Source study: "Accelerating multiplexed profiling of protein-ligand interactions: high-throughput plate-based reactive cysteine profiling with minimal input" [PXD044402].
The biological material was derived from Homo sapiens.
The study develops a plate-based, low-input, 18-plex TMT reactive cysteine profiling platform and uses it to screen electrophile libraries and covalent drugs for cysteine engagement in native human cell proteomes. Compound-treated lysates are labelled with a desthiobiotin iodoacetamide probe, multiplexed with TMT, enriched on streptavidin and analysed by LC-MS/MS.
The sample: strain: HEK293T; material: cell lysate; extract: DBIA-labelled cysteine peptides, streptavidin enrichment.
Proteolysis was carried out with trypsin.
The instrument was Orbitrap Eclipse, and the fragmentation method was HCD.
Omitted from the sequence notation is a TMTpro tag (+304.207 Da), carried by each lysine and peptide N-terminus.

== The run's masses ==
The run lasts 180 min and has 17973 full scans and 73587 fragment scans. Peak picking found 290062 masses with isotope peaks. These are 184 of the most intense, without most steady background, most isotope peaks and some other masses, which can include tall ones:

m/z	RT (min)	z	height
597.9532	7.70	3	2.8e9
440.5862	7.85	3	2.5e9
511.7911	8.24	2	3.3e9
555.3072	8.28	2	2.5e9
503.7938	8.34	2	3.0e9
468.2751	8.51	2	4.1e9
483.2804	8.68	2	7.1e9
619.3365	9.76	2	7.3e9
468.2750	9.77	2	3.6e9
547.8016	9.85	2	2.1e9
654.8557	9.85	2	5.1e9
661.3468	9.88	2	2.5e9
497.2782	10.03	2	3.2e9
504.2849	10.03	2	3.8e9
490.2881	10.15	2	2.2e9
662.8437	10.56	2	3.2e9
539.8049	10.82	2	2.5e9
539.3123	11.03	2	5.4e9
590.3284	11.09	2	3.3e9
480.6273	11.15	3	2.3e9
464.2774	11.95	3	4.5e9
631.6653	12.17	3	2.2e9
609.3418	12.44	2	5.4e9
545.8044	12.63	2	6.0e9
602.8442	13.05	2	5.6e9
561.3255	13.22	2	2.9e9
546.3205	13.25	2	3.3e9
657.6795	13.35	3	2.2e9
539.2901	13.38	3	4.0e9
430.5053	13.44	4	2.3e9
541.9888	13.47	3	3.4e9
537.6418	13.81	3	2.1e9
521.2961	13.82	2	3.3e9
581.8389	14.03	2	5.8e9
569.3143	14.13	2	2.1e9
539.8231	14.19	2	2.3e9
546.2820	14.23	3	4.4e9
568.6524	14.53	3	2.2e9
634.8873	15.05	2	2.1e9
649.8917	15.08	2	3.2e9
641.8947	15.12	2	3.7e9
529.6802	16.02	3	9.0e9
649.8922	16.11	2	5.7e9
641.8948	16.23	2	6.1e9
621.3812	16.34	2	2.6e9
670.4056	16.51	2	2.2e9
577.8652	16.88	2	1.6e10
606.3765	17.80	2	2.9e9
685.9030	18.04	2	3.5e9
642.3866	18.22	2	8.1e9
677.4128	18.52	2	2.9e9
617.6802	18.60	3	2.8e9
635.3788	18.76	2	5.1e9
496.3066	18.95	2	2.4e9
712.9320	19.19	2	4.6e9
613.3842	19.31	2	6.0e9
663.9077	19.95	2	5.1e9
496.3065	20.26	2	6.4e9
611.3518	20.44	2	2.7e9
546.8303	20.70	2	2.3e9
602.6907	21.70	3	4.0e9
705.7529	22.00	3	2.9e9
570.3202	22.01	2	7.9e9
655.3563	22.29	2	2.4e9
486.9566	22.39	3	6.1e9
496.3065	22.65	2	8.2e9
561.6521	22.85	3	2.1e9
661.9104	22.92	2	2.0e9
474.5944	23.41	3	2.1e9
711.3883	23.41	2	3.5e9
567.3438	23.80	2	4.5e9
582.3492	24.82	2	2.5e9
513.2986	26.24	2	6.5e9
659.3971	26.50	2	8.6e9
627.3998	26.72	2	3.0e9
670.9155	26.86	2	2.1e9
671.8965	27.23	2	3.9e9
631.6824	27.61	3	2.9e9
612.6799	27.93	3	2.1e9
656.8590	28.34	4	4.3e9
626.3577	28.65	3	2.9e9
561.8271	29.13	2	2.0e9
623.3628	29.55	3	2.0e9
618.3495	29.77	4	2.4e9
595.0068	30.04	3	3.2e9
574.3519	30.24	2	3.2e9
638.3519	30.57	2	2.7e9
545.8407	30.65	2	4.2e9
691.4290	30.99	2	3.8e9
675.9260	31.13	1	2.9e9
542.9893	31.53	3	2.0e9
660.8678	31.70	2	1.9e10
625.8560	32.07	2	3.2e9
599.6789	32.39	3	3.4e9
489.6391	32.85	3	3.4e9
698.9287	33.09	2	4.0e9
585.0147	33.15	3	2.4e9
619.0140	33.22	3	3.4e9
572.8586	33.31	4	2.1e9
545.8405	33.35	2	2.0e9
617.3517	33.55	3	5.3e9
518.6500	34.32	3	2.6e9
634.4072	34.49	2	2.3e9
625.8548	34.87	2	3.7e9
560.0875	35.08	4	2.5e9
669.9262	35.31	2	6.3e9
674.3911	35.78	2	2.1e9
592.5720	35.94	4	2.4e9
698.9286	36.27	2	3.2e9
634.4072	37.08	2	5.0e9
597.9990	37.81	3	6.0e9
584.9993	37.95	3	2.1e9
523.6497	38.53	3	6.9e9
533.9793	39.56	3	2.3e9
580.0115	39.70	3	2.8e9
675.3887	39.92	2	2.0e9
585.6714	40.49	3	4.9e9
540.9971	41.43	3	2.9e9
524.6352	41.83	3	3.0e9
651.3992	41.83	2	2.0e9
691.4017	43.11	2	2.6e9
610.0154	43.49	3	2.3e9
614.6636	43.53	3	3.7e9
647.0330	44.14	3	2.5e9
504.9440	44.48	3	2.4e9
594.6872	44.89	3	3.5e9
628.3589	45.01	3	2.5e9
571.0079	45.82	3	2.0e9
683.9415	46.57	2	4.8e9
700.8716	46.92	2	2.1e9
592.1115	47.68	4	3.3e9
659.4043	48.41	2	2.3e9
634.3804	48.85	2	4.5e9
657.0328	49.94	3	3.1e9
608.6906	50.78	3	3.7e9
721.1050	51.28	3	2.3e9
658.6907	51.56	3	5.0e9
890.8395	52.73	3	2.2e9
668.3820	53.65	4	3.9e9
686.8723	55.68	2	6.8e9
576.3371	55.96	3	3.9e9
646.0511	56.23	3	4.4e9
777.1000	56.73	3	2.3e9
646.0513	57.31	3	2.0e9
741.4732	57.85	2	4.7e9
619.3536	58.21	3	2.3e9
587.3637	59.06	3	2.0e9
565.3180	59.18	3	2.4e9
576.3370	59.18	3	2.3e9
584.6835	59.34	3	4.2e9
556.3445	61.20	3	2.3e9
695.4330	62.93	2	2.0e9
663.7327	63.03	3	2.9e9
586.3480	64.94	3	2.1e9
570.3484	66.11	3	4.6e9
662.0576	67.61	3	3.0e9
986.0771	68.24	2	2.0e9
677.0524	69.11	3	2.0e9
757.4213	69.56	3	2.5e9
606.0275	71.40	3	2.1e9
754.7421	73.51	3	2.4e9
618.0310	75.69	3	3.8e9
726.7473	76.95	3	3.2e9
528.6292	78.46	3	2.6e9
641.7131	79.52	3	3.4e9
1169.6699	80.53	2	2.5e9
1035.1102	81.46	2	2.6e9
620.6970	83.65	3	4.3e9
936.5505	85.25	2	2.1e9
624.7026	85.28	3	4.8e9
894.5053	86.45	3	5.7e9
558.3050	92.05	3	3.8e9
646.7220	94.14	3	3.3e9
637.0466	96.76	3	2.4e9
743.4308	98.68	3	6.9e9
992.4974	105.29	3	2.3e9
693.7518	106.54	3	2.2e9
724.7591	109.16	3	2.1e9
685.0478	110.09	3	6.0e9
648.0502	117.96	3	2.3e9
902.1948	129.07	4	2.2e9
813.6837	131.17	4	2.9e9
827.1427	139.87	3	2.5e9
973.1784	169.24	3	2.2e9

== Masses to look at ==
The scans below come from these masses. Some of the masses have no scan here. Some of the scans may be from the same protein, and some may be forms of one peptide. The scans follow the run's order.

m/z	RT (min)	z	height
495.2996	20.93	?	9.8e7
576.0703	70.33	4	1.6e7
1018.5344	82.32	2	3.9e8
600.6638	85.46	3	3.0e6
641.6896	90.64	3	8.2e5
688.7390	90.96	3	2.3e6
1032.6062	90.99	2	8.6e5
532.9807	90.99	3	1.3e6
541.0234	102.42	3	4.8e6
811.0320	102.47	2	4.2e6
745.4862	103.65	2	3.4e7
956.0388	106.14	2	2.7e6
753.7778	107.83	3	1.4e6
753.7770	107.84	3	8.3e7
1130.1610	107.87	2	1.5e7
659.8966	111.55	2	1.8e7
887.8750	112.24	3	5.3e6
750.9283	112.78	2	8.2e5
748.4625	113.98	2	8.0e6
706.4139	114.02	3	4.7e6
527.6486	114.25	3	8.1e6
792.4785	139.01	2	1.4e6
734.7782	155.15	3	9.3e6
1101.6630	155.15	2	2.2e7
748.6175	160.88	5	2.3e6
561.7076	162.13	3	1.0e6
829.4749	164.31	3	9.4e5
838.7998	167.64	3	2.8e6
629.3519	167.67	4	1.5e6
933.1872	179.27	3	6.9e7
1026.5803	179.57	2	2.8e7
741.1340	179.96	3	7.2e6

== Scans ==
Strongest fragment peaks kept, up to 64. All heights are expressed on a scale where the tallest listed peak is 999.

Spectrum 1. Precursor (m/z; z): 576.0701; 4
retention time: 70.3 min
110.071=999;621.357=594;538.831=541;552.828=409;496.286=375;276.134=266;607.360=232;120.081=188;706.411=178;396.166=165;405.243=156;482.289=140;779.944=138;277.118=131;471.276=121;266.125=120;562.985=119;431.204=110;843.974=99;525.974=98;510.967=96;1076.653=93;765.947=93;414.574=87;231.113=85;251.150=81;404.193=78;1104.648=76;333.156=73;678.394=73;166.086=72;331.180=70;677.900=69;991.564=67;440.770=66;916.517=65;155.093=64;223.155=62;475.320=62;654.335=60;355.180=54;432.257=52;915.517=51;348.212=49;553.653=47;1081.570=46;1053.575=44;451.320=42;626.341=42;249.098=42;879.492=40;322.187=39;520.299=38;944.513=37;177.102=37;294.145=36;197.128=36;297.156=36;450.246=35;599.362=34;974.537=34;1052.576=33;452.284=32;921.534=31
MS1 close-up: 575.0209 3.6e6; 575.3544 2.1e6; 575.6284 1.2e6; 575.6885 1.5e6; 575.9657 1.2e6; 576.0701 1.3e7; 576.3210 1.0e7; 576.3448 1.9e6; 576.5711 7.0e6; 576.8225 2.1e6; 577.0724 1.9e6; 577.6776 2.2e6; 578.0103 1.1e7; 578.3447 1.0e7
Possible identities: {"FSRPAQLHIGFQALHQF": 0.99}
Protein: Ubiquitin-like modifier-activating enzyme 1 (UBA1, P22314)
Fragment ions:
* 110.07 = H immonium
* 120.08 = F immonium
* 166.09 = y1+
* 223.16 = int LH-CO
* 251.15 = int LH
* 266.13 = int HQ
* 276.13 = y2-H2O+
* 277.12 = y2-NH3+
* 294.15 = y2+
* 297.16 = int PAQ
* 322.19 = int ALH
* 333.16 = int GFQ
* 348.21 = b3++
* 404.19 = int GFQA
* 414.57 = b8+++
* 431.20 = y3+
* 432.26 = b5++
* 450.25 = int AQLH
* 452.28 = b1+
* 471.28 = b10+++
* 496.29 = b6++
* 520.30 = b11+++
* 552.83 = b7++
* 562.99 = b12+++
* 621.36 = b8++
* 677.90 = b9++
* 678.39 = b3-NH3+
* 706.41 = b10++
* 779.94 = b11++
* 843.97 = b12++
* 879.49 = b13++
* 974.54 = b6-NH3+
* 991.56 = b6+
* 1076.65 = a7+
* 1104.65 = b7+

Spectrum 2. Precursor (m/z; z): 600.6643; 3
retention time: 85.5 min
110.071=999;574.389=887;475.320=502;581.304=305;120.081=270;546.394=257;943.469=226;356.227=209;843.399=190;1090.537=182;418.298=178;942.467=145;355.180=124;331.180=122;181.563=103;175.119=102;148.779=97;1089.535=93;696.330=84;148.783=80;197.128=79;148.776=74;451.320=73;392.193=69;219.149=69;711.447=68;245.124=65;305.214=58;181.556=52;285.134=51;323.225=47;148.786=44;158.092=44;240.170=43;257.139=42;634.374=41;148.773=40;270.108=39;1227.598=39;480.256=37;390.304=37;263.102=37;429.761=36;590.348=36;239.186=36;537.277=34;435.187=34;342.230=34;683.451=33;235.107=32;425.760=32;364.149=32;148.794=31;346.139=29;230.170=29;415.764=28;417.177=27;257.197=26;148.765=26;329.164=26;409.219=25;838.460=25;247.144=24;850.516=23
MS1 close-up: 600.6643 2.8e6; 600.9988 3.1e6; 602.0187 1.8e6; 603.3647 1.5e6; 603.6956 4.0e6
Possible identities: {"IGVHFVFDTAFSR": 0.99}
Protein: Cytosolic iron-sulfur assembly component 3 (CIAO3, Q9H6Q4)
Fragment ions:
* 110.07 = H immonium
* 120.08 = F immonium
* 158.09 = y1-NH3+
* 175.12 = y1+
* 219.15 = int FV-CO
* 235.11 = int FS
* 245.12 = y2-NH3+
* 247.14 = int FV
* 257.14 = int HF-CO
* 263.10 = int FD
* 285.13 = int HF
* 305.21 = intact tag
* 346.14 = int FDT-H2O
* 356.23 = b4++
* 364.15 = int FDT
* 390.30 = a1+
* 392.19 = y3-NH3+
* 409.22 = y3+
* 418.30 = b1+
* 429.76 = b5++
* 435.19 = int FDTA
* 475.32 = b2+
* 480.26 = y4+
* 546.39 = a3+
* 574.39 = b3+
* 581.30 = y5+
* 683.45 = a4+
* 696.33 = y6+
* 711.45 = b4+
* 843.40 = y7+
* 942.47 = y8+
* 1089.54 = y9+

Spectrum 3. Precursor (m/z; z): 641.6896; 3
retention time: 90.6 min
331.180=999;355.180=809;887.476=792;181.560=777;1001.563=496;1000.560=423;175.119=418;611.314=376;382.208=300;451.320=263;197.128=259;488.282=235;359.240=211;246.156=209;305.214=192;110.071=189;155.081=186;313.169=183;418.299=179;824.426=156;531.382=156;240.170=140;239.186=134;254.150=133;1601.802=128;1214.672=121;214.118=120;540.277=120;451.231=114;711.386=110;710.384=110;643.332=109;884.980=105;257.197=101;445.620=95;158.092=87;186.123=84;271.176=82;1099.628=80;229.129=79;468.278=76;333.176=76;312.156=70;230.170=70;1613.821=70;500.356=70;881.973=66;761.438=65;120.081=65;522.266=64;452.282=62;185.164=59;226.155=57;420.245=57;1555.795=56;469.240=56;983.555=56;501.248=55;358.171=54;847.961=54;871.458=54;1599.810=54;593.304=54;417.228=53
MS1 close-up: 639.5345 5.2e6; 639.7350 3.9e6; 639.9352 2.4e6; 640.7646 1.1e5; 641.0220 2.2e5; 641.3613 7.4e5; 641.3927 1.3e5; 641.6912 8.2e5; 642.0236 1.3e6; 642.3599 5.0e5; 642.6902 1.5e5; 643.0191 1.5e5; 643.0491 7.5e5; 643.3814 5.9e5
Possible identities: unidentified

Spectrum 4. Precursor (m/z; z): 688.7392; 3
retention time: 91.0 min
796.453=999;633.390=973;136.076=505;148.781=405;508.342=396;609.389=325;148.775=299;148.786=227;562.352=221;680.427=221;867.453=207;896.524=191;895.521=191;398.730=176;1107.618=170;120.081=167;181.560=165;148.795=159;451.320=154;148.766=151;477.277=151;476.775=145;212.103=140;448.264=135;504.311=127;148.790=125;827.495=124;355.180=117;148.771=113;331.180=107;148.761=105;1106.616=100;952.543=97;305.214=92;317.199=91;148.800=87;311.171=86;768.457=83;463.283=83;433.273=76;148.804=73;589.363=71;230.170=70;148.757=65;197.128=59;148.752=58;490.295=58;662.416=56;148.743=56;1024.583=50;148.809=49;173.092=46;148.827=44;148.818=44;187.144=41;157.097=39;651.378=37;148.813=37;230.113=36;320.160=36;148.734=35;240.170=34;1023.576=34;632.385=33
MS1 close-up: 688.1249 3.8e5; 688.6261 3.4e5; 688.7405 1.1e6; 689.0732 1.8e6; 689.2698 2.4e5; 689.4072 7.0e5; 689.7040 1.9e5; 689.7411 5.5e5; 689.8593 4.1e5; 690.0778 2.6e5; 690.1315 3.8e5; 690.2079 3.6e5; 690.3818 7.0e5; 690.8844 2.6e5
Possible identities: {"GTVAYVGATLFATGK": 0.99}
Protein: Dynactin subunit 1 (DCTN1, Q14203)
Fragment ions:
* 120.08 = F immonium
* 136.08 = Y immonium
* 157.10 = int VG
* 173.09 = int AT
* 212.10 = int GAT-H2O
* 230.11 = int GAT
* 305.21 = intact tag
* 320.16 = int YVG
* 451.32 = y1+
* 463.28 = b2+
* 508.34 = y2+
* 562.35 = b3+
* 609.39 = y3+
* 633.39 = b4+
* 662.42 = y4-H2O+
* 680.43 = y4+
* 768.46 = a5+
* 796.45 = b5+
* 827.50 = y5+
* 895.52 = b6+
* 896.52 = b6+ M+1
* 952.54 = b7+
* 1023.58 = b8+
* 1106.62 = b9-H2O+

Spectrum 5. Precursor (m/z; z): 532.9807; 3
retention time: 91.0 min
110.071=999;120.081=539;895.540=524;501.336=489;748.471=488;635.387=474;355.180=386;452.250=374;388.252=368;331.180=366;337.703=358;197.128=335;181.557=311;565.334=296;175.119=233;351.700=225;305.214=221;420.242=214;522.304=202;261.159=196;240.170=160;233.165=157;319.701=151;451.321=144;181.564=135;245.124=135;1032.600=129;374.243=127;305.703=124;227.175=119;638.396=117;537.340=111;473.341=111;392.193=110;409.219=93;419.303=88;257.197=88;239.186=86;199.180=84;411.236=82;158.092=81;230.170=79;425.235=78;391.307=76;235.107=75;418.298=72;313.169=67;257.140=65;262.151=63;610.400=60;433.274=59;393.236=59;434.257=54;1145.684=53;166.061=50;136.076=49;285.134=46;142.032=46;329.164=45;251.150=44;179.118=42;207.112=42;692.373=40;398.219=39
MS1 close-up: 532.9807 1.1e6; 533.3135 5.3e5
Possible identities: {"M(+15.99)IHFILLFSR": 0.99}
Protein: AP-1 complex subunit sigma-3 (AP1S3, Q96PC3)
Fragment ions:
* 110.07 = H immonium
* 120.08 = F immonium
* 158.09 = y1-NH3+
* 175.12 = y1+
* 199.18 = int IL-CO
* 207.11 = int FS-CO
* 227.18 = int IL
* 233.17 = int FI-CO
* 235.11 = int FS
* 245.12 = y2-NH3+
* 251.15 = int IH
* 257.14 = int HF-CO
* 261.16 = int FI
* 262.15 = y2+
* 285.13 = int HF
* 305.21 = intact tag
* 351.70 = b3++
* 374.24 = int FIL
* 392.19 = y3-NH3+
* 398.22 = int IHF
* 409.22 = y3+
* 425.24 = b4++
* 452.25 = b1+
* 501.34 = b2-CH4SO+
* 522.30 = y4+
* 537.34 = a2+
* 565.33 = b2+
* 635.39 = y5+
* 638.40 = b3-CH4SO+
* 748.47 = y6+
* 895.54 = y7+
* 1032.60 = y8+
* 1145.68 = y9+

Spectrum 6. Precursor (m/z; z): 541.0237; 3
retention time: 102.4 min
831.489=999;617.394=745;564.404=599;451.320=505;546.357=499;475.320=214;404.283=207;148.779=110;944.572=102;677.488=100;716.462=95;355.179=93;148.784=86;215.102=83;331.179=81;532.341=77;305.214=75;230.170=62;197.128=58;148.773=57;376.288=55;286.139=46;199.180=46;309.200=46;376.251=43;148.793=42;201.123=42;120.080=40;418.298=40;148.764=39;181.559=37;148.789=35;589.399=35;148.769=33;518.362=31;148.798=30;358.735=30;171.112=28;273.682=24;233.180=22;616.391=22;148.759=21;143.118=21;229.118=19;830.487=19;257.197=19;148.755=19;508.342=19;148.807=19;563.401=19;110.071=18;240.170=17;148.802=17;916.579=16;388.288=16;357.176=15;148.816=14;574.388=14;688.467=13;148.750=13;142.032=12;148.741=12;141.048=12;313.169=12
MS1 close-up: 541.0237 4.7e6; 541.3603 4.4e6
Possible identities: {"VAAAVDLIIK": 0.99}
Protein: Fatty acid synthase (FASN, P49327)
Fragment ions:
* 143.12 = int AV-CO
* 171.11 = int AV
* 201.12 = int DL-CO
* 215.10 = int VD
* 229.12 = int DL
* 286.14 = int AVD
* 305.21 = intact tag
* 357.18 = int AAVD
* 376.29 = a1+
* 404.28 = b1+
* 451.32 = y1+
* 475.32 = b2+
* 518.36 = a3+
* 546.36 = b3+
* 564.40 = y2+
* 589.40 = a4+
* 617.39 = b4+
* 677.49 = y3+
* 688.47 = a5+
* 716.46 = b5+
* 831.49 = b6+
* 916.58 = a7+
* 944.57 = b7+

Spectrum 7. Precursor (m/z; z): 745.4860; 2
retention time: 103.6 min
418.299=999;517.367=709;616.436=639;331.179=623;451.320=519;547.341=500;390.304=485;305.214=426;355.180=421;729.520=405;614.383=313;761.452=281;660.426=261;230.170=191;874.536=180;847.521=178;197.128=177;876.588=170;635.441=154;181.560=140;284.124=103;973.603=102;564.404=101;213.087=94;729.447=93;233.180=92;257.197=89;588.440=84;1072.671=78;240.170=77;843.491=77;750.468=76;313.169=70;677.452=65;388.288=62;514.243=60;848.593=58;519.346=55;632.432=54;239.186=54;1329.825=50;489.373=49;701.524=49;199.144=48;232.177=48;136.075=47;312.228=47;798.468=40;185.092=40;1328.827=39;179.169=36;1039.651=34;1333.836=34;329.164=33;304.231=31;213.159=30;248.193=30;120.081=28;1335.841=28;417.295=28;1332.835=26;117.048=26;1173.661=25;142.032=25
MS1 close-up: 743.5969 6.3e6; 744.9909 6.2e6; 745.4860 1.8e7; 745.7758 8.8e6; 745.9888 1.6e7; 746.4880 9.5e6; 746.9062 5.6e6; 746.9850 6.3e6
Possible identities: {"IVVLFYK": 0.99}
Protein: eIF5-mimic protein 1 (BZW2, Q9Y6E2) (or a close relative)
Fragment ions:
* 120.08 = F immonium
* 136.08 = Y immonium
* 199.14 = int VV
* 213.16 = int VL
* 305.21 = intact tag
* 312.23 = int VVL
* 390.30 = a1+
* 418.30 = b1+
* 451.32 = y1+
* 489.37 = a2+
* 517.37 = b2+
* 588.44 = a3+
* 614.38 = y2+
* 616.44 = b3+
* 701.52 = a4+
* 729.52 = b4+
* 761.45 = y3+
* 848.59 = a5+
* 874.54 = y4+
* 876.59 = b5+
* 973.60 = y5+
* 1039.65 = b6+
* 1072.67 = y6+

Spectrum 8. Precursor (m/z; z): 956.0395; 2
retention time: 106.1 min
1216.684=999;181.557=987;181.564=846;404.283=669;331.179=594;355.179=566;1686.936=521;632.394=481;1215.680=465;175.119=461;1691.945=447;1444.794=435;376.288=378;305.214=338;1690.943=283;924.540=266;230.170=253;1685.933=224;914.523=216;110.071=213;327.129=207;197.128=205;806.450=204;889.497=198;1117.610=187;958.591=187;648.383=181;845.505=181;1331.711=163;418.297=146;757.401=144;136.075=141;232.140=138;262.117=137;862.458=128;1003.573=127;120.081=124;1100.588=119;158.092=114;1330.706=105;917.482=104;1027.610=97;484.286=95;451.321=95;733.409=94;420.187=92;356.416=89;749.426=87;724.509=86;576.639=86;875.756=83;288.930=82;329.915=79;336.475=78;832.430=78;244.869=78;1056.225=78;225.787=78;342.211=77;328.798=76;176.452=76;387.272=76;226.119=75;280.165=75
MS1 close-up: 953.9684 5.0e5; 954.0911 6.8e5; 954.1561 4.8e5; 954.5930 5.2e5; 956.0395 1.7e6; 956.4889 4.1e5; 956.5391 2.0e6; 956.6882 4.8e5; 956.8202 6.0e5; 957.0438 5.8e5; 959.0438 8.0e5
Possible identities: {"VLDVNLM(+15.99)GTFNVIR": 0.99}
Protein: 3-hydroxyacyl-CoA dehydrogenase type-2 (HSD17B10, Q99714)
Fragment ions:
* 120.08 = F immonium
* 158.09 = y1-NH3+
* 175.12 = y1+
* 305.21 = intact tag
* 376.29 = a1+
* 387.27 = y3+
* 404.28 = b1+
* 420.19 = int GTFN
* 484.29 = y4-NH3+
* 632.39 = b3+
* 648.38 = y5+
* 749.43 = y6+
* 806.45 = y7+
* 845.51 = b5+
* 958.59 = b6+
* 1215.68 = y11-CH4SO+
* 1330.71 = y12-CH4SO+
* 1331.71 = y12-CH4SO+ M+1

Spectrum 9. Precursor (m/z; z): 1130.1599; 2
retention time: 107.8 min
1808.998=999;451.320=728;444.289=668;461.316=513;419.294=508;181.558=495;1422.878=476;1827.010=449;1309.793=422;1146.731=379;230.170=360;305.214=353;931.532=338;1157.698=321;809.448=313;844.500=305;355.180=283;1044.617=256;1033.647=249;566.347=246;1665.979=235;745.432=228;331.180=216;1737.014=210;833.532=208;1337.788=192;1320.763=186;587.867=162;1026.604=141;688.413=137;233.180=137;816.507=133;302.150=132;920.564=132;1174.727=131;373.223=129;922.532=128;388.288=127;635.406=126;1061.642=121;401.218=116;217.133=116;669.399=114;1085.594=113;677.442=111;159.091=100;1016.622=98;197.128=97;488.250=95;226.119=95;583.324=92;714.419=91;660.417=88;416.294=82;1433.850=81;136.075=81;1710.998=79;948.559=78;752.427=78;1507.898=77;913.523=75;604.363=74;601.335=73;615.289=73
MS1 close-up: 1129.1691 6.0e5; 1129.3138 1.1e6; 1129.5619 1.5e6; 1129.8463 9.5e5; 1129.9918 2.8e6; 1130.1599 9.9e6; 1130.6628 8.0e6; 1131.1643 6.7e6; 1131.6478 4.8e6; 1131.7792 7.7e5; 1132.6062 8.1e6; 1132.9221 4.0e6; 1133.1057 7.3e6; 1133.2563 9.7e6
Possible identities: {"RPFGVSLLYIGWDK": 0.99}
Protein: Proteasome subunit alpha type-4 (PSMA4, P25789)
Fragment ions:
* 136.08 = Y immonium
* 159.09 = W immonium
* 302.15 = int PFG
* 305.21 = intact tag
* 401.22 = int PFGV
* 451.32 = y1+
* 461.32 = b1+
* 488.25 = int PFGVS
* 566.35 = y2+
* 587.87 = b8++
* 601.34 = int PFGVSL
* 669.40 = b9++
* 677.44 = a3+
* 688.41 = b3-NH3+
* 745.43 = b4-NH3+
* 752.43 = y3+
* 809.45 = y4+
* 844.50 = b5-NH3+
* 920.56 = a6+
* 922.53 = y5+
* 931.53 = b6-NH3+
* 948.56 = b6+
* 1033.65 = a7+
* 1044.62 = b7-NH3+
* 1061.64 = b7+
* 1085.59 = y6+
* 1146.73 = a8+
* 1157.70 = b8-NH3+
* 1174.73 = b8+
* 1309.79 = a9+
* 1320.76 = b9-NH3+
* 1337.79 = b9+
* 1433.85 = b10-NH3+
* 1507.90 = b11+
* 1809.00 = b13+

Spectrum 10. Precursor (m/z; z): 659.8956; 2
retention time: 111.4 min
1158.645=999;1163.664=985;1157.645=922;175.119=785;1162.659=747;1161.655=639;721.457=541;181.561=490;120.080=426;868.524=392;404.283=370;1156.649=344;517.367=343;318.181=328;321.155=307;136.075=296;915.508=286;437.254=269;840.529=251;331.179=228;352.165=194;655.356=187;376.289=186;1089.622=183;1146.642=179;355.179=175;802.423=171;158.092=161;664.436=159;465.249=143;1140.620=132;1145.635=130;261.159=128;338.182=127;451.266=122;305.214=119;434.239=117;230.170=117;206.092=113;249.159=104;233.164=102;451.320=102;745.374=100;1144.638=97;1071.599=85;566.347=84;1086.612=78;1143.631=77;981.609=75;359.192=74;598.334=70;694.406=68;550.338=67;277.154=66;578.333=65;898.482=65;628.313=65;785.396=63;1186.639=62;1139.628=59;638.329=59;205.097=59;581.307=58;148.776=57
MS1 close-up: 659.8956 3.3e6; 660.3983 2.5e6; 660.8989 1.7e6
Possible identities: {"VLFGFLYR": 0.99}
Protein: NudC domain-containing protein 3 (NUDCD3, Q8IVD9)
Fragment ions:
* 120.08 = F immonium
* 136.08 = Y immonium
* 158.09 = y1-NH3+
* 175.12 = y1+
* 305.21 = intact tag
* 318.18 = int LFG
* 321.16 = y2-NH3+
* 338.18 = y2+
* 352.17 = int FGF
* 376.29 = a1+
* 404.28 = b1+
* 434.24 = y3-NH3+
* 451.27 = y3+
* 465.25 = int LFGF
* 517.37 = b2+
* 581.31 = y4-NH3+
* 598.33 = y4+
* 638.33 = y5-NH3+
* 655.36 = y5+
* 664.44 = b3+
* 721.46 = b4+
* 785.40 = y6-NH3+
* 802.42 = y6+
* 840.53 = a5+
* 868.52 = b5+
* 898.48 = y7-NH3+
* 915.51 = y7+
* 981.61 = b6+

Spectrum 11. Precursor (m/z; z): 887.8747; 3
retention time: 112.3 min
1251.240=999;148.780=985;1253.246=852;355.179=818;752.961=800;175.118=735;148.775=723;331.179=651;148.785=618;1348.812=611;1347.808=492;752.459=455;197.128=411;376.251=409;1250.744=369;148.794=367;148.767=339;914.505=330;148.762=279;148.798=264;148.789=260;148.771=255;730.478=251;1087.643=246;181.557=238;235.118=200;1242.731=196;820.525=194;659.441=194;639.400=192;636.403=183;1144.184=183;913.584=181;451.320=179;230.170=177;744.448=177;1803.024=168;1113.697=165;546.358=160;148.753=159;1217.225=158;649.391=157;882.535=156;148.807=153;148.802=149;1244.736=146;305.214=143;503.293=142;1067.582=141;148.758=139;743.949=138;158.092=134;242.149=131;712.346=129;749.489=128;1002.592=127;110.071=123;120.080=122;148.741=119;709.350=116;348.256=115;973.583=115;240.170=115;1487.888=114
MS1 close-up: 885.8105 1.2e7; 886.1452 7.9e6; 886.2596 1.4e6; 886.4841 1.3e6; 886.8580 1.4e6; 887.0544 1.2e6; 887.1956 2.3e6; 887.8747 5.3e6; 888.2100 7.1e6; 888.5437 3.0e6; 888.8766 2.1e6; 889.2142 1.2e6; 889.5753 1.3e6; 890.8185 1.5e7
Possible identities: {"ALGLAISLDRPHTVLTVIQAIR": 0.90}
Protein: Transducin beta-like protein 3 (TBL3, Q12788)
Fragment ions:
* 110.07 = H immonium
* 158.09 = y1-NH3+
* 175.12 = y1+
* 242.15 = int GLA
* 305.21 = intact tag
* 348.26 = a1+
* 376.25 = b1+
* 546.36 = b3+
* 649.39 = b10-NH3++
* 659.44 = b4+
* 730.48 = b5+
* 743.95 = y13-NH3++
* 744.45 = y13-NH3++ M+1
* 752.46 = y13++
* 752.96 = y13++ M+1
* 913.58 = y8+
* 1113.70 = y10+
* 1347.81 = y12+
* 1348.81 = y12+ M+1

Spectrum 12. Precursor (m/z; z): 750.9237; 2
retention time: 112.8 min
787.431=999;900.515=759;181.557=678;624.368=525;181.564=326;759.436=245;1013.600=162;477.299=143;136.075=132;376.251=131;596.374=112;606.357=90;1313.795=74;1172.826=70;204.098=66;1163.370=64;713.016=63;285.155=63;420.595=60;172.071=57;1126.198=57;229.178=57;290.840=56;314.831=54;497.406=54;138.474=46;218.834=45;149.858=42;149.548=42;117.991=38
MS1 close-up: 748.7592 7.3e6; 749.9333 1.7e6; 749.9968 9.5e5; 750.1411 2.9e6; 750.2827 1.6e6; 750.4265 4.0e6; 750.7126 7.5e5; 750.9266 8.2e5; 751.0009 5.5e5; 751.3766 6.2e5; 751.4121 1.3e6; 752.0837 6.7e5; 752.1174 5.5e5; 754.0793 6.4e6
Possible identities: {"ATFYLLIGNAN": 0.99}
Protein: Mitochondrial import receptor subunit TOM70 (TOMM70, O94826)
Fragment ions:
* 136.08 = Y immonium
* 172.07 = int GN
* 204.10 = y2+
* 285.16 = int IGN
* 376.25 = b1+
* 477.30 = b2+
* 596.37 = a3+
* 606.36 = b3-H2O+
* 624.37 = b3+
* 759.44 = a4+
* 787.43 = b4+
* 900.52 = b5+
* 1013.60 = b6+

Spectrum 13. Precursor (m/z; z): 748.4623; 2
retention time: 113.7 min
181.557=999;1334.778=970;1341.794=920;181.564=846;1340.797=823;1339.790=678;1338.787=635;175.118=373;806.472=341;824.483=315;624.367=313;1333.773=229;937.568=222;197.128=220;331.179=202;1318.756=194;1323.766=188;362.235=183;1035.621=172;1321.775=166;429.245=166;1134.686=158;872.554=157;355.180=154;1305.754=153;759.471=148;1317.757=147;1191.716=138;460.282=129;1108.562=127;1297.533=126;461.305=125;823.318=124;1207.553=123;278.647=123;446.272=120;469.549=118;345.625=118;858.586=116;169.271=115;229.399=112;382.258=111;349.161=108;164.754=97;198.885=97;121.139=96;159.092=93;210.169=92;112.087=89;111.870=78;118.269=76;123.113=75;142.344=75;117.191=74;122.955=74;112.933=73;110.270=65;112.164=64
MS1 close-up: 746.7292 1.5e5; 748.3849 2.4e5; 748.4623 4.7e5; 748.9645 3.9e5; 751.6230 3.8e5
Possible identities: {"GVYLSLLASLR": 0.99}
Protein: Superkiller complex protein 2 (SKIC2, Q15477)
Fragment ions:
* 112.09 = R-NH3 immonium
* 175.12 = y1+
* 362.24 = b1+
* 429.25 = y4-NH3+
* 446.27 = y4+
* 461.31 = b2+
* 624.37 = b3+
* 759.47 = y7+
* 806.47 = b5-H2O+
* 824.48 = b5+
* 872.55 = y8+
* 937.57 = b6+
* 1035.62 = y9+
* 1134.69 = y10+

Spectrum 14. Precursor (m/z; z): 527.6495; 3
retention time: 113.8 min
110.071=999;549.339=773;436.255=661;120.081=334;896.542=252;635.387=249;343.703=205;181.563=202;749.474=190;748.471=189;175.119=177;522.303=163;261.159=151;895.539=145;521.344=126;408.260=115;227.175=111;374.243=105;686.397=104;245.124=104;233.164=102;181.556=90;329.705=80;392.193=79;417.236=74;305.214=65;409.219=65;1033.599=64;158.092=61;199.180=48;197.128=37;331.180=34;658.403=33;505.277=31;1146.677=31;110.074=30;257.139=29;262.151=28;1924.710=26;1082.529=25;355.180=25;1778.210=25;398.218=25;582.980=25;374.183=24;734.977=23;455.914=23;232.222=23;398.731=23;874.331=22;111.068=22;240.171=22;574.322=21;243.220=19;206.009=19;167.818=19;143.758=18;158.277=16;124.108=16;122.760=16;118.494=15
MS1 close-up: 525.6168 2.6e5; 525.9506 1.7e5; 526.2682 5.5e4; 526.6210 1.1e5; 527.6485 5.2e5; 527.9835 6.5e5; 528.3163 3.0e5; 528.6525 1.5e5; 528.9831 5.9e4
Compared with scan 5, the neutral mass is about 15.99 Da lighter. The peaks in common include scan 5's y1+, y2+, y3+, y4+, y5+, y6+ and y7+. Shifted by that mass, divided by the ion's charge: scan 5's b1+ to 436.26, b2+ to 549.34, b3++ to 343.70, b4++ to 417.24.
Possible identities: {"MIHFILLFSR": 0.99}
Protein: AP-1 complex subunit sigma-3 (AP1S3, Q96PC3)
Fragment ions:
* 110.07 = H immonium
* 120.08 = F immonium
* 158.09 = y1-NH3+
* 175.12 = y1+
* 199.18 = int IL-CO
* 227.18 = int IL
* 233.16 = int FI-CO
* 245.12 = y2-NH3+
* 261.16 = int FI
* 262.15 = y2+
* 305.21 = intact tag
* 343.70 = b3++
* 374.24 = int FIL
* 392.19 = y3-NH3+
* 398.22 = int IHF
* 408.26 = a1+
* 409.22 = y3+
* 417.24 = b4++
* 436.26 = b1+
* 505.28 = y4-NH3+
* 521.34 = a2+
* 522.30 = y4+
* 549.34 = b2+
* 635.39 = y5+
* 658.40 = a3+
* 686.40 = b3+
* 748.47 = y6+
* 895.54 = y7+

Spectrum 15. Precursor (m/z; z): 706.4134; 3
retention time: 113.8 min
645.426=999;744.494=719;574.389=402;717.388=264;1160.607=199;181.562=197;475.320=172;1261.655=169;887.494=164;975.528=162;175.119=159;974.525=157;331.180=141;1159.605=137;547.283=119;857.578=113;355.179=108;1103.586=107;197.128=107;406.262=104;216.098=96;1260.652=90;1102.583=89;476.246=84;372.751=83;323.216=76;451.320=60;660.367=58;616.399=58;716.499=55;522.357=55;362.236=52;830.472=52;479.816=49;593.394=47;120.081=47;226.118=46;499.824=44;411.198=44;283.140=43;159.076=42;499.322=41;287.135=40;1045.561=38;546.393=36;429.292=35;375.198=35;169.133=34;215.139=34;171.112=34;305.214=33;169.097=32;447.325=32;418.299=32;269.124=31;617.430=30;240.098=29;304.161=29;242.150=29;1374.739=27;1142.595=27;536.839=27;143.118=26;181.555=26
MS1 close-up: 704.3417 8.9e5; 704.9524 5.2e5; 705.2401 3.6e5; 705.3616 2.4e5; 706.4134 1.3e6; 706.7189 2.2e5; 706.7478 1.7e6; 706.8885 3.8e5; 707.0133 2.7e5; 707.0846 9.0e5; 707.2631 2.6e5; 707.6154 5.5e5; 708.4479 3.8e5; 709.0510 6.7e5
Possible identities: {"GLVAVITGGASGLGLATAER": 0.99}
Protein: 3-hydroxyacyl-CoA dehydrogenase type-2 (HSD17B10, Q99714)
Fragment ions:
* 143.12 = int VA-CO
* 159.08 = int TG
* 171.11 = int VA
* 175.12 = y1+
* 197.13 = int IT-H2O
* 215.14 = int IT
* 216.10 = int TGG
* 242.15 = int GLA
* 287.14 = y2-NH3+
* 304.16 = y2+
* 305.21 = intact tag
* 362.24 = b1+
* 375.20 = y3+
* 447.33 = a2+
* 475.32 = b2+
* 476.25 = y4+
* 546.39 = a3+
* 547.28 = y5+
* 574.39 = b3+
* 617.43 = a4+
* 645.43 = b4+
* 660.37 = y6+
* 716.50 = a5+
* 717.39 = y7+
* 744.49 = b5+
* 830.47 = y8+
* 857.58 = b6+
* 887.49 = y9+
* 974.53 = y10+
* 975.53 = y10+ M+1
* 1045.56 = y11+
* 1102.58 = y12+
* 1103.59 = y12+ M+1
* 1159.61 = y13+
* 1260.65 = y14+

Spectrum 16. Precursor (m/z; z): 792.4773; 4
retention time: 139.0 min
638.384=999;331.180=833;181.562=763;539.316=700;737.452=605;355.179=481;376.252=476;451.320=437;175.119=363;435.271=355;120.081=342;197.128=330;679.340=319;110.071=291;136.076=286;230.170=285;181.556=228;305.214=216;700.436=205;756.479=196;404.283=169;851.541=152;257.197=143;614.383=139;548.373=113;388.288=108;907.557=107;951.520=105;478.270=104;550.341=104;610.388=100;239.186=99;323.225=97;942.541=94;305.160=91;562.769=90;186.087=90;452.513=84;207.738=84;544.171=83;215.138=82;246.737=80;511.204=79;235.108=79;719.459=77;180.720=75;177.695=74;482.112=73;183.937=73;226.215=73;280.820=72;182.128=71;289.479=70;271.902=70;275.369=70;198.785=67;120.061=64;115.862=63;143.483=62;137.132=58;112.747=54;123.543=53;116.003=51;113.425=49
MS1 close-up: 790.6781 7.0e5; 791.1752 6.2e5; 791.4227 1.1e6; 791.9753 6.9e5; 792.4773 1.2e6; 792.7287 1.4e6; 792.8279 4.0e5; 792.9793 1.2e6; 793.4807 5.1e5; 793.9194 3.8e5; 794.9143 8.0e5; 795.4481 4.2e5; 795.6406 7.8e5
Possible identities: {"AYVVLGQFLVLKKDEDLFR at M+1": 0.90}
Protein: Barrier-to-autointegration factor (BANF1, O75531)
Fragment ions:
* 120.08 = F immonium
* 136.08 = Y immonium
* 175.12 = y1+
* 305.16 = y2-NH3+
* 305.21 = intact tag
* 376.25 = b1+
* 435.27 = y3+
* 539.32 = b2+
* 610.39 = a3+
* 638.38 = b3+
* 679.34 = y5+
* 737.45 = b4+
* 907.56 = b6+

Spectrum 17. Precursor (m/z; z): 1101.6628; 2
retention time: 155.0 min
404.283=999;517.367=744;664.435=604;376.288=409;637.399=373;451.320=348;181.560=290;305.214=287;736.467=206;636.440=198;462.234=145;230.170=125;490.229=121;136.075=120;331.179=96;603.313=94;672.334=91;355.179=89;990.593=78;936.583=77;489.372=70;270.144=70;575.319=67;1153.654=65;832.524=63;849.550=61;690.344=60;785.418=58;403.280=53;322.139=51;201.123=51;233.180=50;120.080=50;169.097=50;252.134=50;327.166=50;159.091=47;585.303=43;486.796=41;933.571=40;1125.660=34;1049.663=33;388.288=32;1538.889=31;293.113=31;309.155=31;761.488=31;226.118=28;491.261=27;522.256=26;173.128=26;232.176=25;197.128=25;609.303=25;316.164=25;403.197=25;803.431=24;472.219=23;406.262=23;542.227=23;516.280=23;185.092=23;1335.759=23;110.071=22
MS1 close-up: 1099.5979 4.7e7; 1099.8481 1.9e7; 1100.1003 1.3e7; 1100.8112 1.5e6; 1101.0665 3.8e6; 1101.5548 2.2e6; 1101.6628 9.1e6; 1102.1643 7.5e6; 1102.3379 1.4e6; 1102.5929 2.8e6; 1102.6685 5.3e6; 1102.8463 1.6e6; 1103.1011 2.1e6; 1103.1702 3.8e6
Possible identities: {"VLFPATGYLSIVWK": 0.99}
Protein: Fatty acid synthase (FASN, P49327)
Fragment ions:
* 120.08 = F immonium
* 136.08 = Y immonium
* 159.09 = W immonium
* 169.10 = int PA
* 173.13 = int LS-CO
* 201.12 = int LS
* 252.13 = int PAT-H2O
* 270.14 = int PAT
* 305.21 = intact tag
* 316.16 = int FPA
* 322.14 = int TGY
* 327.17 = int PATG
* 376.29 = a1+
* 404.28 = b1+
* 451.32 = y1+
* 489.37 = a2+
* 490.23 = int PATGY
* 517.37 = b2+
* 603.31 = int PATGYL
* 636.44 = a3+
* 637.40 = y2+
* 664.44 = b3+
* 736.47 = y3+
* 761.49 = b4+
* 832.52 = b5+
* 849.55 = y4+
* 933.57 = b6+
* 936.58 = y5+
* 990.59 = b7+
* 1049.66 = y6+
* 1125.66 = a8+
* 1153.65 = b8+
* 1335.76 = b10-H2O+
* 1538.89 = y11+

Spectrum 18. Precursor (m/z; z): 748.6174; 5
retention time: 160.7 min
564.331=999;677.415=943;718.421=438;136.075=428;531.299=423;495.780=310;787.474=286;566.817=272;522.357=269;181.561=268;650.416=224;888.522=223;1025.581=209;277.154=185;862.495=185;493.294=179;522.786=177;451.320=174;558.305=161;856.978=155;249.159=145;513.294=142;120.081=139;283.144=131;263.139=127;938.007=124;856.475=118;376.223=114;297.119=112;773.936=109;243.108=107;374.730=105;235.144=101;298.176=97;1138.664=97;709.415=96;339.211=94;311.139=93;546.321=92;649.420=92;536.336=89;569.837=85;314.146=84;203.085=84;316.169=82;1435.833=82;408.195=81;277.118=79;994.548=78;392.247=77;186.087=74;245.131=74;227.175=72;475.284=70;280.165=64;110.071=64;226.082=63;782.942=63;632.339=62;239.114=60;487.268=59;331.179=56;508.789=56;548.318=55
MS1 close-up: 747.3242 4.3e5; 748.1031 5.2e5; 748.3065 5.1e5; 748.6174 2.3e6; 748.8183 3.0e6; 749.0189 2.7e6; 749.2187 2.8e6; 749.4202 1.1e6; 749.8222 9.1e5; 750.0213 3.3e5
Possible identities: {"STALANQAAMLYVILYFEPSILHTHQAK": 0.99}
Protein: WASH complex subunit 5 (WASHC5, Q12768)
Fragment ions:
* 110.07 = H immonium
* 120.08 = F immonium
* 136.08 = Y immonium
* 186.09 = int AN
* 203.09 = int AM
* 227.18 = int IL
* 235.14 = int YV-CO
* 239.11 = int HT
* 243.11 = int NQ
* 245.13 = int ML
* 249.16 = int LY-CO
* 263.14 = int YV
* 277.12 = int FE
* 277.15 = int LY
* 280.17 = int PSI-H2O
* 283.14 = int YF-CO
* 298.18 = int PSI
* 311.14 = int YF
* 314.15 = int ANQ
* 316.17 = int AML
* 376.22 = int LYV
* 392.25 = b1+
* 408.20 = int MLY
* 451.32 = y1+
* 475.28 = b2-H2O+
* 493.29 = b2+
* 513.29 = y6++
* 522.36 = y2+
* 536.34 = a3+
* 546.32 = b3-H2O+
* 548.32 = int PSILH
* 564.33 = b3+
* 569.84 = y7++
* 649.42 = a4+
* 650.42 = y3+
* 677.42 = b4+
* 709.42 = y10-H2O++
* 718.42 = y10++
* 773.94 = y11-H2O++
* 782.94 = y11++
* 787.47 = y4+
* 856.48 = y12++
* 856.98 = y12++ M+1
* 862.50 = b6+
* 888.52 = y5+
* 938.01 = y13++
* 994.55 = y14++
* 1025.58 = y6+
* 1138.66 = y7+
* 1435.83 = y10+

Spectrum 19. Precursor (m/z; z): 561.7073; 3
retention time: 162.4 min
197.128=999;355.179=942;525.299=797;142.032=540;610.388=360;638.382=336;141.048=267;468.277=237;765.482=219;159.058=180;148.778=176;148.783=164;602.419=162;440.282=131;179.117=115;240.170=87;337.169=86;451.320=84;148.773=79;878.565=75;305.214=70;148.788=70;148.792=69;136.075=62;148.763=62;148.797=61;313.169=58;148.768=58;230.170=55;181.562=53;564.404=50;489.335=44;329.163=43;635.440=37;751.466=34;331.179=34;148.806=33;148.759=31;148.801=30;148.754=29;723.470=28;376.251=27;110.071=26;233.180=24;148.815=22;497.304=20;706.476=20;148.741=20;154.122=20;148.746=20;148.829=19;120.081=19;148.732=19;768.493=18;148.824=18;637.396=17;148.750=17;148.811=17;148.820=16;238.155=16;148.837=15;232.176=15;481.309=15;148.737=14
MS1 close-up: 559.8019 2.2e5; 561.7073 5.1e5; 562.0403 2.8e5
Possible identities: {"ALLYLVAALK": 0.90}
Protein: Fanconi anemia group G protein (FANCG, O15287)
Fragment ions:
* 136.08 = Y immonium
* 305.21 = intact tag
* 376.25 = b1+
* 451.32 = y1+
* 489.34 = b2+
* 564.40 = y2+
* 602.42 = b3+
* 635.44 = y3+
* 706.48 = y4+
* 765.48 = b4+
* 878.57 = b5+

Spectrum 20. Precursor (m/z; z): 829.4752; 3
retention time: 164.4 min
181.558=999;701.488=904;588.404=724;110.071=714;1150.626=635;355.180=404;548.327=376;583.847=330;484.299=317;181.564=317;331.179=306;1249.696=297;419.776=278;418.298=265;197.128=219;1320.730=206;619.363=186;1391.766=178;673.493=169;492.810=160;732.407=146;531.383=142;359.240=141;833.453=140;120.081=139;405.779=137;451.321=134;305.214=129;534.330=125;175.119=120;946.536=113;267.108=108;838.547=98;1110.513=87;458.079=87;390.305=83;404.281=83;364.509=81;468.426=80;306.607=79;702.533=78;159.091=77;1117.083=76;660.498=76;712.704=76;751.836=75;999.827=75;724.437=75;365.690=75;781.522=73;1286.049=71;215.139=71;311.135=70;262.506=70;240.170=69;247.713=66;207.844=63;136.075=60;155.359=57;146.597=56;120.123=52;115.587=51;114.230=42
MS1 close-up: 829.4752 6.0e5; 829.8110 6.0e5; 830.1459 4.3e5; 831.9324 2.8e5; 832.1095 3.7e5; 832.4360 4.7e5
Possible identities: {"LLGIHEQAAVGFLTLMEALR": 0.99}
Protein: Ubiquitin carboxyl-terminal hydrolase MINDY-3 (MINDY3, Q9H8M7)
Fragment ions:
* 110.07 = H immonium
* 120.08 = F immonium
* 175.12 = y1+
* 197.13 = int LT-H2O
* 215.14 = int LT
* 267.11 = int HE
* 305.21 = intact tag
* 359.24 = y3+
* 390.31 = a1+
* 418.30 = b1+
* 419.78 = b5++
* 484.30 = b6++
* 531.38 = b2+
* 548.33 = b7++
* 583.85 = b8++
* 588.40 = b3+
* 619.36 = b9++
* 673.49 = a4+
* 701.49 = b4+
* 732.41 = y6+
* 833.45 = y7+
* 838.55 = b5+
* 946.54 = y8+
* 1150.63 = y10+
* 1249.70 = y11+
* 1320.73 = y12+
* 1391.77 = y13+

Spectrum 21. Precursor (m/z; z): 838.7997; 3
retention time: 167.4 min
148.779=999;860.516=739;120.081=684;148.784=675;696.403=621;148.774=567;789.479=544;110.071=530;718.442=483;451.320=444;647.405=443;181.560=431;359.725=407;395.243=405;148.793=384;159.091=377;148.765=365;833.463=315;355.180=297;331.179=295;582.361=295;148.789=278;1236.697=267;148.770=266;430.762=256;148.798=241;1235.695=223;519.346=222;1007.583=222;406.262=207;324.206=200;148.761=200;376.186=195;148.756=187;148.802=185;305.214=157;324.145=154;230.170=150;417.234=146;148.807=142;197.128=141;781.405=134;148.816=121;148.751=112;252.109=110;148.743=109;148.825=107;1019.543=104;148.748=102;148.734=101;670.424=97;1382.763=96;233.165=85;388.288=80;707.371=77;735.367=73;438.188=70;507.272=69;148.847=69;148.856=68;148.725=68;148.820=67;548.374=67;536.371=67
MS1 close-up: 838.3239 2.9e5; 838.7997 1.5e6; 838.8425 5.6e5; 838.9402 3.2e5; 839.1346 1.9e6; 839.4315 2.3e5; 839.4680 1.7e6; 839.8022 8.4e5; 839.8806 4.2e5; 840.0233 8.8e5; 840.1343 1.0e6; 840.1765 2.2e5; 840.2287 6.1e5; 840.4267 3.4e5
Possible identities: {"TLQAAAFLDFLWHNMK": 0.99}
Protein: Transducin beta-like protein 3 (TBL3, Q12788)
Fragment ions:
* 110.07 = H immonium
* 120.08 = F immonium
* 159.09 = W immonium
* 252.11 = int HN
* 305.21 = intact tag
* 324.15 = int WH
* 376.19 = int FLD
* 406.26 = b1+
* 417.23 = y4++
* 438.19 = int WHN
* 451.32 = y1+
* 519.35 = b2+
* 582.36 = y2+
* 647.41 = b3+
* 696.40 = y3+
* 718.44 = b4+
* 789.48 = b5+
* 833.46 = y4+
* 860.52 = b6+
* 1007.58 = b7+
* 1019.54 = y5+
* 1235.70 = b9+
* 1236.70 = b9+ M+1
* 1382.76 = b10+

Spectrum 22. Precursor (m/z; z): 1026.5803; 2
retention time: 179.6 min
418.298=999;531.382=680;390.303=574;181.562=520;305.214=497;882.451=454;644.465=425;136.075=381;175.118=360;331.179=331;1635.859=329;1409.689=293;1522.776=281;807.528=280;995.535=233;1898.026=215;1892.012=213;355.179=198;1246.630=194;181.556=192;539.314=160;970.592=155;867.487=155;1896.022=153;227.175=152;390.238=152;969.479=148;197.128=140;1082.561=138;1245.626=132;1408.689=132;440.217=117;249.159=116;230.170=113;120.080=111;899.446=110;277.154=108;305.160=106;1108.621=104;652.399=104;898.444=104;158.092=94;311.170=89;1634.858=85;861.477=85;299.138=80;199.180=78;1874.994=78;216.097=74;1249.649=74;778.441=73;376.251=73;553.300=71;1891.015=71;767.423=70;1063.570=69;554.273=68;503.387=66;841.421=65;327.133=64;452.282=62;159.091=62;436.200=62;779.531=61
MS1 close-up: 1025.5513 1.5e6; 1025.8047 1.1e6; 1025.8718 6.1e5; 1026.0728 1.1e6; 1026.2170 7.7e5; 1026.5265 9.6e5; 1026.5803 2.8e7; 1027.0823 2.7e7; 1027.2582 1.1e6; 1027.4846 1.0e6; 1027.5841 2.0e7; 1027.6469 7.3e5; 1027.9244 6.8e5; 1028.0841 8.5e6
Possible identities: {"ILLYYIAGSLSTMFR": 0.99}
Protein: Histone acetyltransferase type B catalytic subunit (HAT1, O14929)
Fragment ions:
* 120.08 = F immonium
* 136.08 = Y immonium
* 158.09 = y1-NH3+
* 175.12 = y1+
* 199.18 = int LL-CO
* 216.10 = int AGS
* 227.18 = int LL
* 249.16 = int LY-CO
* 277.15 = int LY
* 299.14 = int YY-CO
* 305.16 = y2-NH3+
* 305.21 = intact tag
* 327.13 = int YY
* 390.24 = int LLY
* 390.30 = a1+
* 418.30 = b1+
* 436.20 = y3-NH3+
* 440.22 = int LYY
* 503.39 = a2+
* 531.38 = b2+
* 553.30 = int LLYY
* 554.27 = y4+
* 644.47 = b3+
* 779.53 = a4+
* 807.53 = b4+
* 841.42 = y7+
* 898.44 = y8+
* 899.45 = y8+ M+1
* 969.48 = y9+
* 970.59 = b5+
* 1082.56 = y10+
* 1245.63 = y11+
* 1246.63 = y11+ M+1
* 1408.69 = y12+
* 1634.86 = y14+

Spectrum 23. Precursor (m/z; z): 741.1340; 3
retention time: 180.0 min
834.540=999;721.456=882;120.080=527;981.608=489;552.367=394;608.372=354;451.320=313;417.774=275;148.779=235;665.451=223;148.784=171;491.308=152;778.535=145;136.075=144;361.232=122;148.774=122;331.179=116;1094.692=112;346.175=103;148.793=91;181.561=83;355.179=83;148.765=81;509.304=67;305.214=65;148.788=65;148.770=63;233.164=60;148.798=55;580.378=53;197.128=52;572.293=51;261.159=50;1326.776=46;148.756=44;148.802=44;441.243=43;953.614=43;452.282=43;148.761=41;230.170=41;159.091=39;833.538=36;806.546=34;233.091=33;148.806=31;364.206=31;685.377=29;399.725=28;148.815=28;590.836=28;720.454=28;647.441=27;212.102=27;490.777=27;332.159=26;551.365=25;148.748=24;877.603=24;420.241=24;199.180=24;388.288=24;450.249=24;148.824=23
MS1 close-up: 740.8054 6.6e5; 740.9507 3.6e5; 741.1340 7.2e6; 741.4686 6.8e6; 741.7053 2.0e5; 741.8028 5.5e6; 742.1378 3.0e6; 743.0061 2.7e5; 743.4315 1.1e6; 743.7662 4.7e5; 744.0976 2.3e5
Possible identities: {"FGVLLFLYSVLLTK": 0.99}
Protein: Ubiquitin carboxyl-terminal hydrolase MINDY-3 (MINDY3, Q9H8M7)
Fragment ions:
* 120.08 = F immonium
* 136.08 = Y immonium
* 233.16 = int LF-CO
* 261.16 = int LF
* 305.21 = intact tag
* 451.32 = y1+
* 452.28 = b1+
* 509.30 = b2+
* 552.37 = y2+
* 580.38 = a3+
* 608.37 = b3+
* 647.44 = y3-H2O+
* 665.45 = y3+
* 721.46 = b4+
* 778.54 = y4+
* 806.55 = a5+
* 834.54 = b5+
* 877.60 = y5+
* 953.61 = a6+
* 981.61 = b6+
* 1094.69 = b7+
* 1326.78 = b9-H2O+

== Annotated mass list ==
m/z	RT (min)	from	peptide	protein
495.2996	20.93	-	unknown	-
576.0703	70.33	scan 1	FSRPAQLHIGFQALHQF	UBA1
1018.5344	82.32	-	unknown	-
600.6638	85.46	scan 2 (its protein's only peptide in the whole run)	IGVHFVFDTAFSR	CIAO3 (rests on one peptide)
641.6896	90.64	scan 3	unknown	-
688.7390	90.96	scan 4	GTVAYVGATLFATGK	DCTN1
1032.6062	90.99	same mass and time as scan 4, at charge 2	GTVAYVGATLFATGK	DCTN1
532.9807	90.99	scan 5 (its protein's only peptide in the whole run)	M(+15.99)IHFILLFSR	AP1S3 (rests on one peptide)
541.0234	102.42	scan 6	VAAAVDLIIK	FASN
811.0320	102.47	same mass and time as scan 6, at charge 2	VAAAVDLIIK	FASN
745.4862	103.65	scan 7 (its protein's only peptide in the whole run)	IVVLFYK	BZW2 (or a close relative) (rests on one peptide)
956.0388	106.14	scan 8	VLDVNLM(+15.99)GTFNVIR	HSD17B10
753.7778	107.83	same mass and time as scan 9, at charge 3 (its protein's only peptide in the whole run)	RPFGVSLLYIGWDK	PSMA4 (rests on one peptide)
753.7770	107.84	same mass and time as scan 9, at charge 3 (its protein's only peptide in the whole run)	RPFGVSLLYIGWDK	PSMA4 (rests on one peptide)
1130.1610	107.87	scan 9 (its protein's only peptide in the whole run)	RPFGVSLLYIGWDK	PSMA4 (rests on one peptide)
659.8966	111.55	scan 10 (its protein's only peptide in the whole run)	VLFGFLYR	NUDCD3 (rests on one peptide)
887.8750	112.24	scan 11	ALGLAISLDRPHTVLTVIQAIR	TBL3
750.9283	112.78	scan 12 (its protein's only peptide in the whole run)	ATFYLLIGNAN	TOMM70 (rests on one peptide)
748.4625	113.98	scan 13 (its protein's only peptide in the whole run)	GVYLSLLASLR	SKIC2 (rests on one peptide)
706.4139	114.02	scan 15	GLVAVITGGASGLGLATAER	HSD17B10
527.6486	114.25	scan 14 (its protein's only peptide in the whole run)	MIHFILLFSR	AP1S3 (rests on one peptide)
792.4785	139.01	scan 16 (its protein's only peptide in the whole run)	AYVVLGQFLVLKKDEDLFR at M+1	BANF1 (rests on one peptide)
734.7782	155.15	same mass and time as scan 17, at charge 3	VLFPATGYLSIVWK	FASN
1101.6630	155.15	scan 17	VLFPATGYLSIVWK	FASN
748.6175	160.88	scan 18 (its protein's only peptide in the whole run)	STALANQAAMLYVILYFEPSILHTHQAK	WASHC5 (rests on one peptide)
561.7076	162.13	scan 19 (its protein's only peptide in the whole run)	ALLYLVAALK	FANCG (rests on one peptide)
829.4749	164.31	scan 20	LLGIHEQAAVGFLTLMEALR	MINDY3
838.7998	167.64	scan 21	TLQAAAFLDFLWHNMK	TBL3
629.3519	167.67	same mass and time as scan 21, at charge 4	TLQAAAFLDFLWHNMK	TBL3
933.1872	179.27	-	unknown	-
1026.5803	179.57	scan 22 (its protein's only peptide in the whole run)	ILLYYIAGSLSTMFR	HAT1 (rests on one peptide)
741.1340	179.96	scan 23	FGVLLFLYSVLLTK	MINDY3

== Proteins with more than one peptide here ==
- Scans 6 and 17: 2 peptides of Fatty acid synthase (FASN, P49327). These scans cover residues 884-897 and 2397-2406 of its 2511 residues.
- Scans 8 and 15: 2 peptides of 3-hydroxyacyl-CoA dehydrogenase type-2 (HSD17B10, Q99714). These scans cover residues 10-29 and 117-130 of its 261 residues.
- Scans 11 and 21: 2 peptides of Transducin beta-like protein 3 (TBL3, Q12788). These scans cover residues 669-690 and 774-789 of its 808 residues.
- Scans 20 and 23: 2 peptides of Ubiquitin carboxyl-terminal hydrolase MINDY-3 (MINDY3, Q9H8M7). These scans cover residues 179-192 and 245-264 of its 445 residues.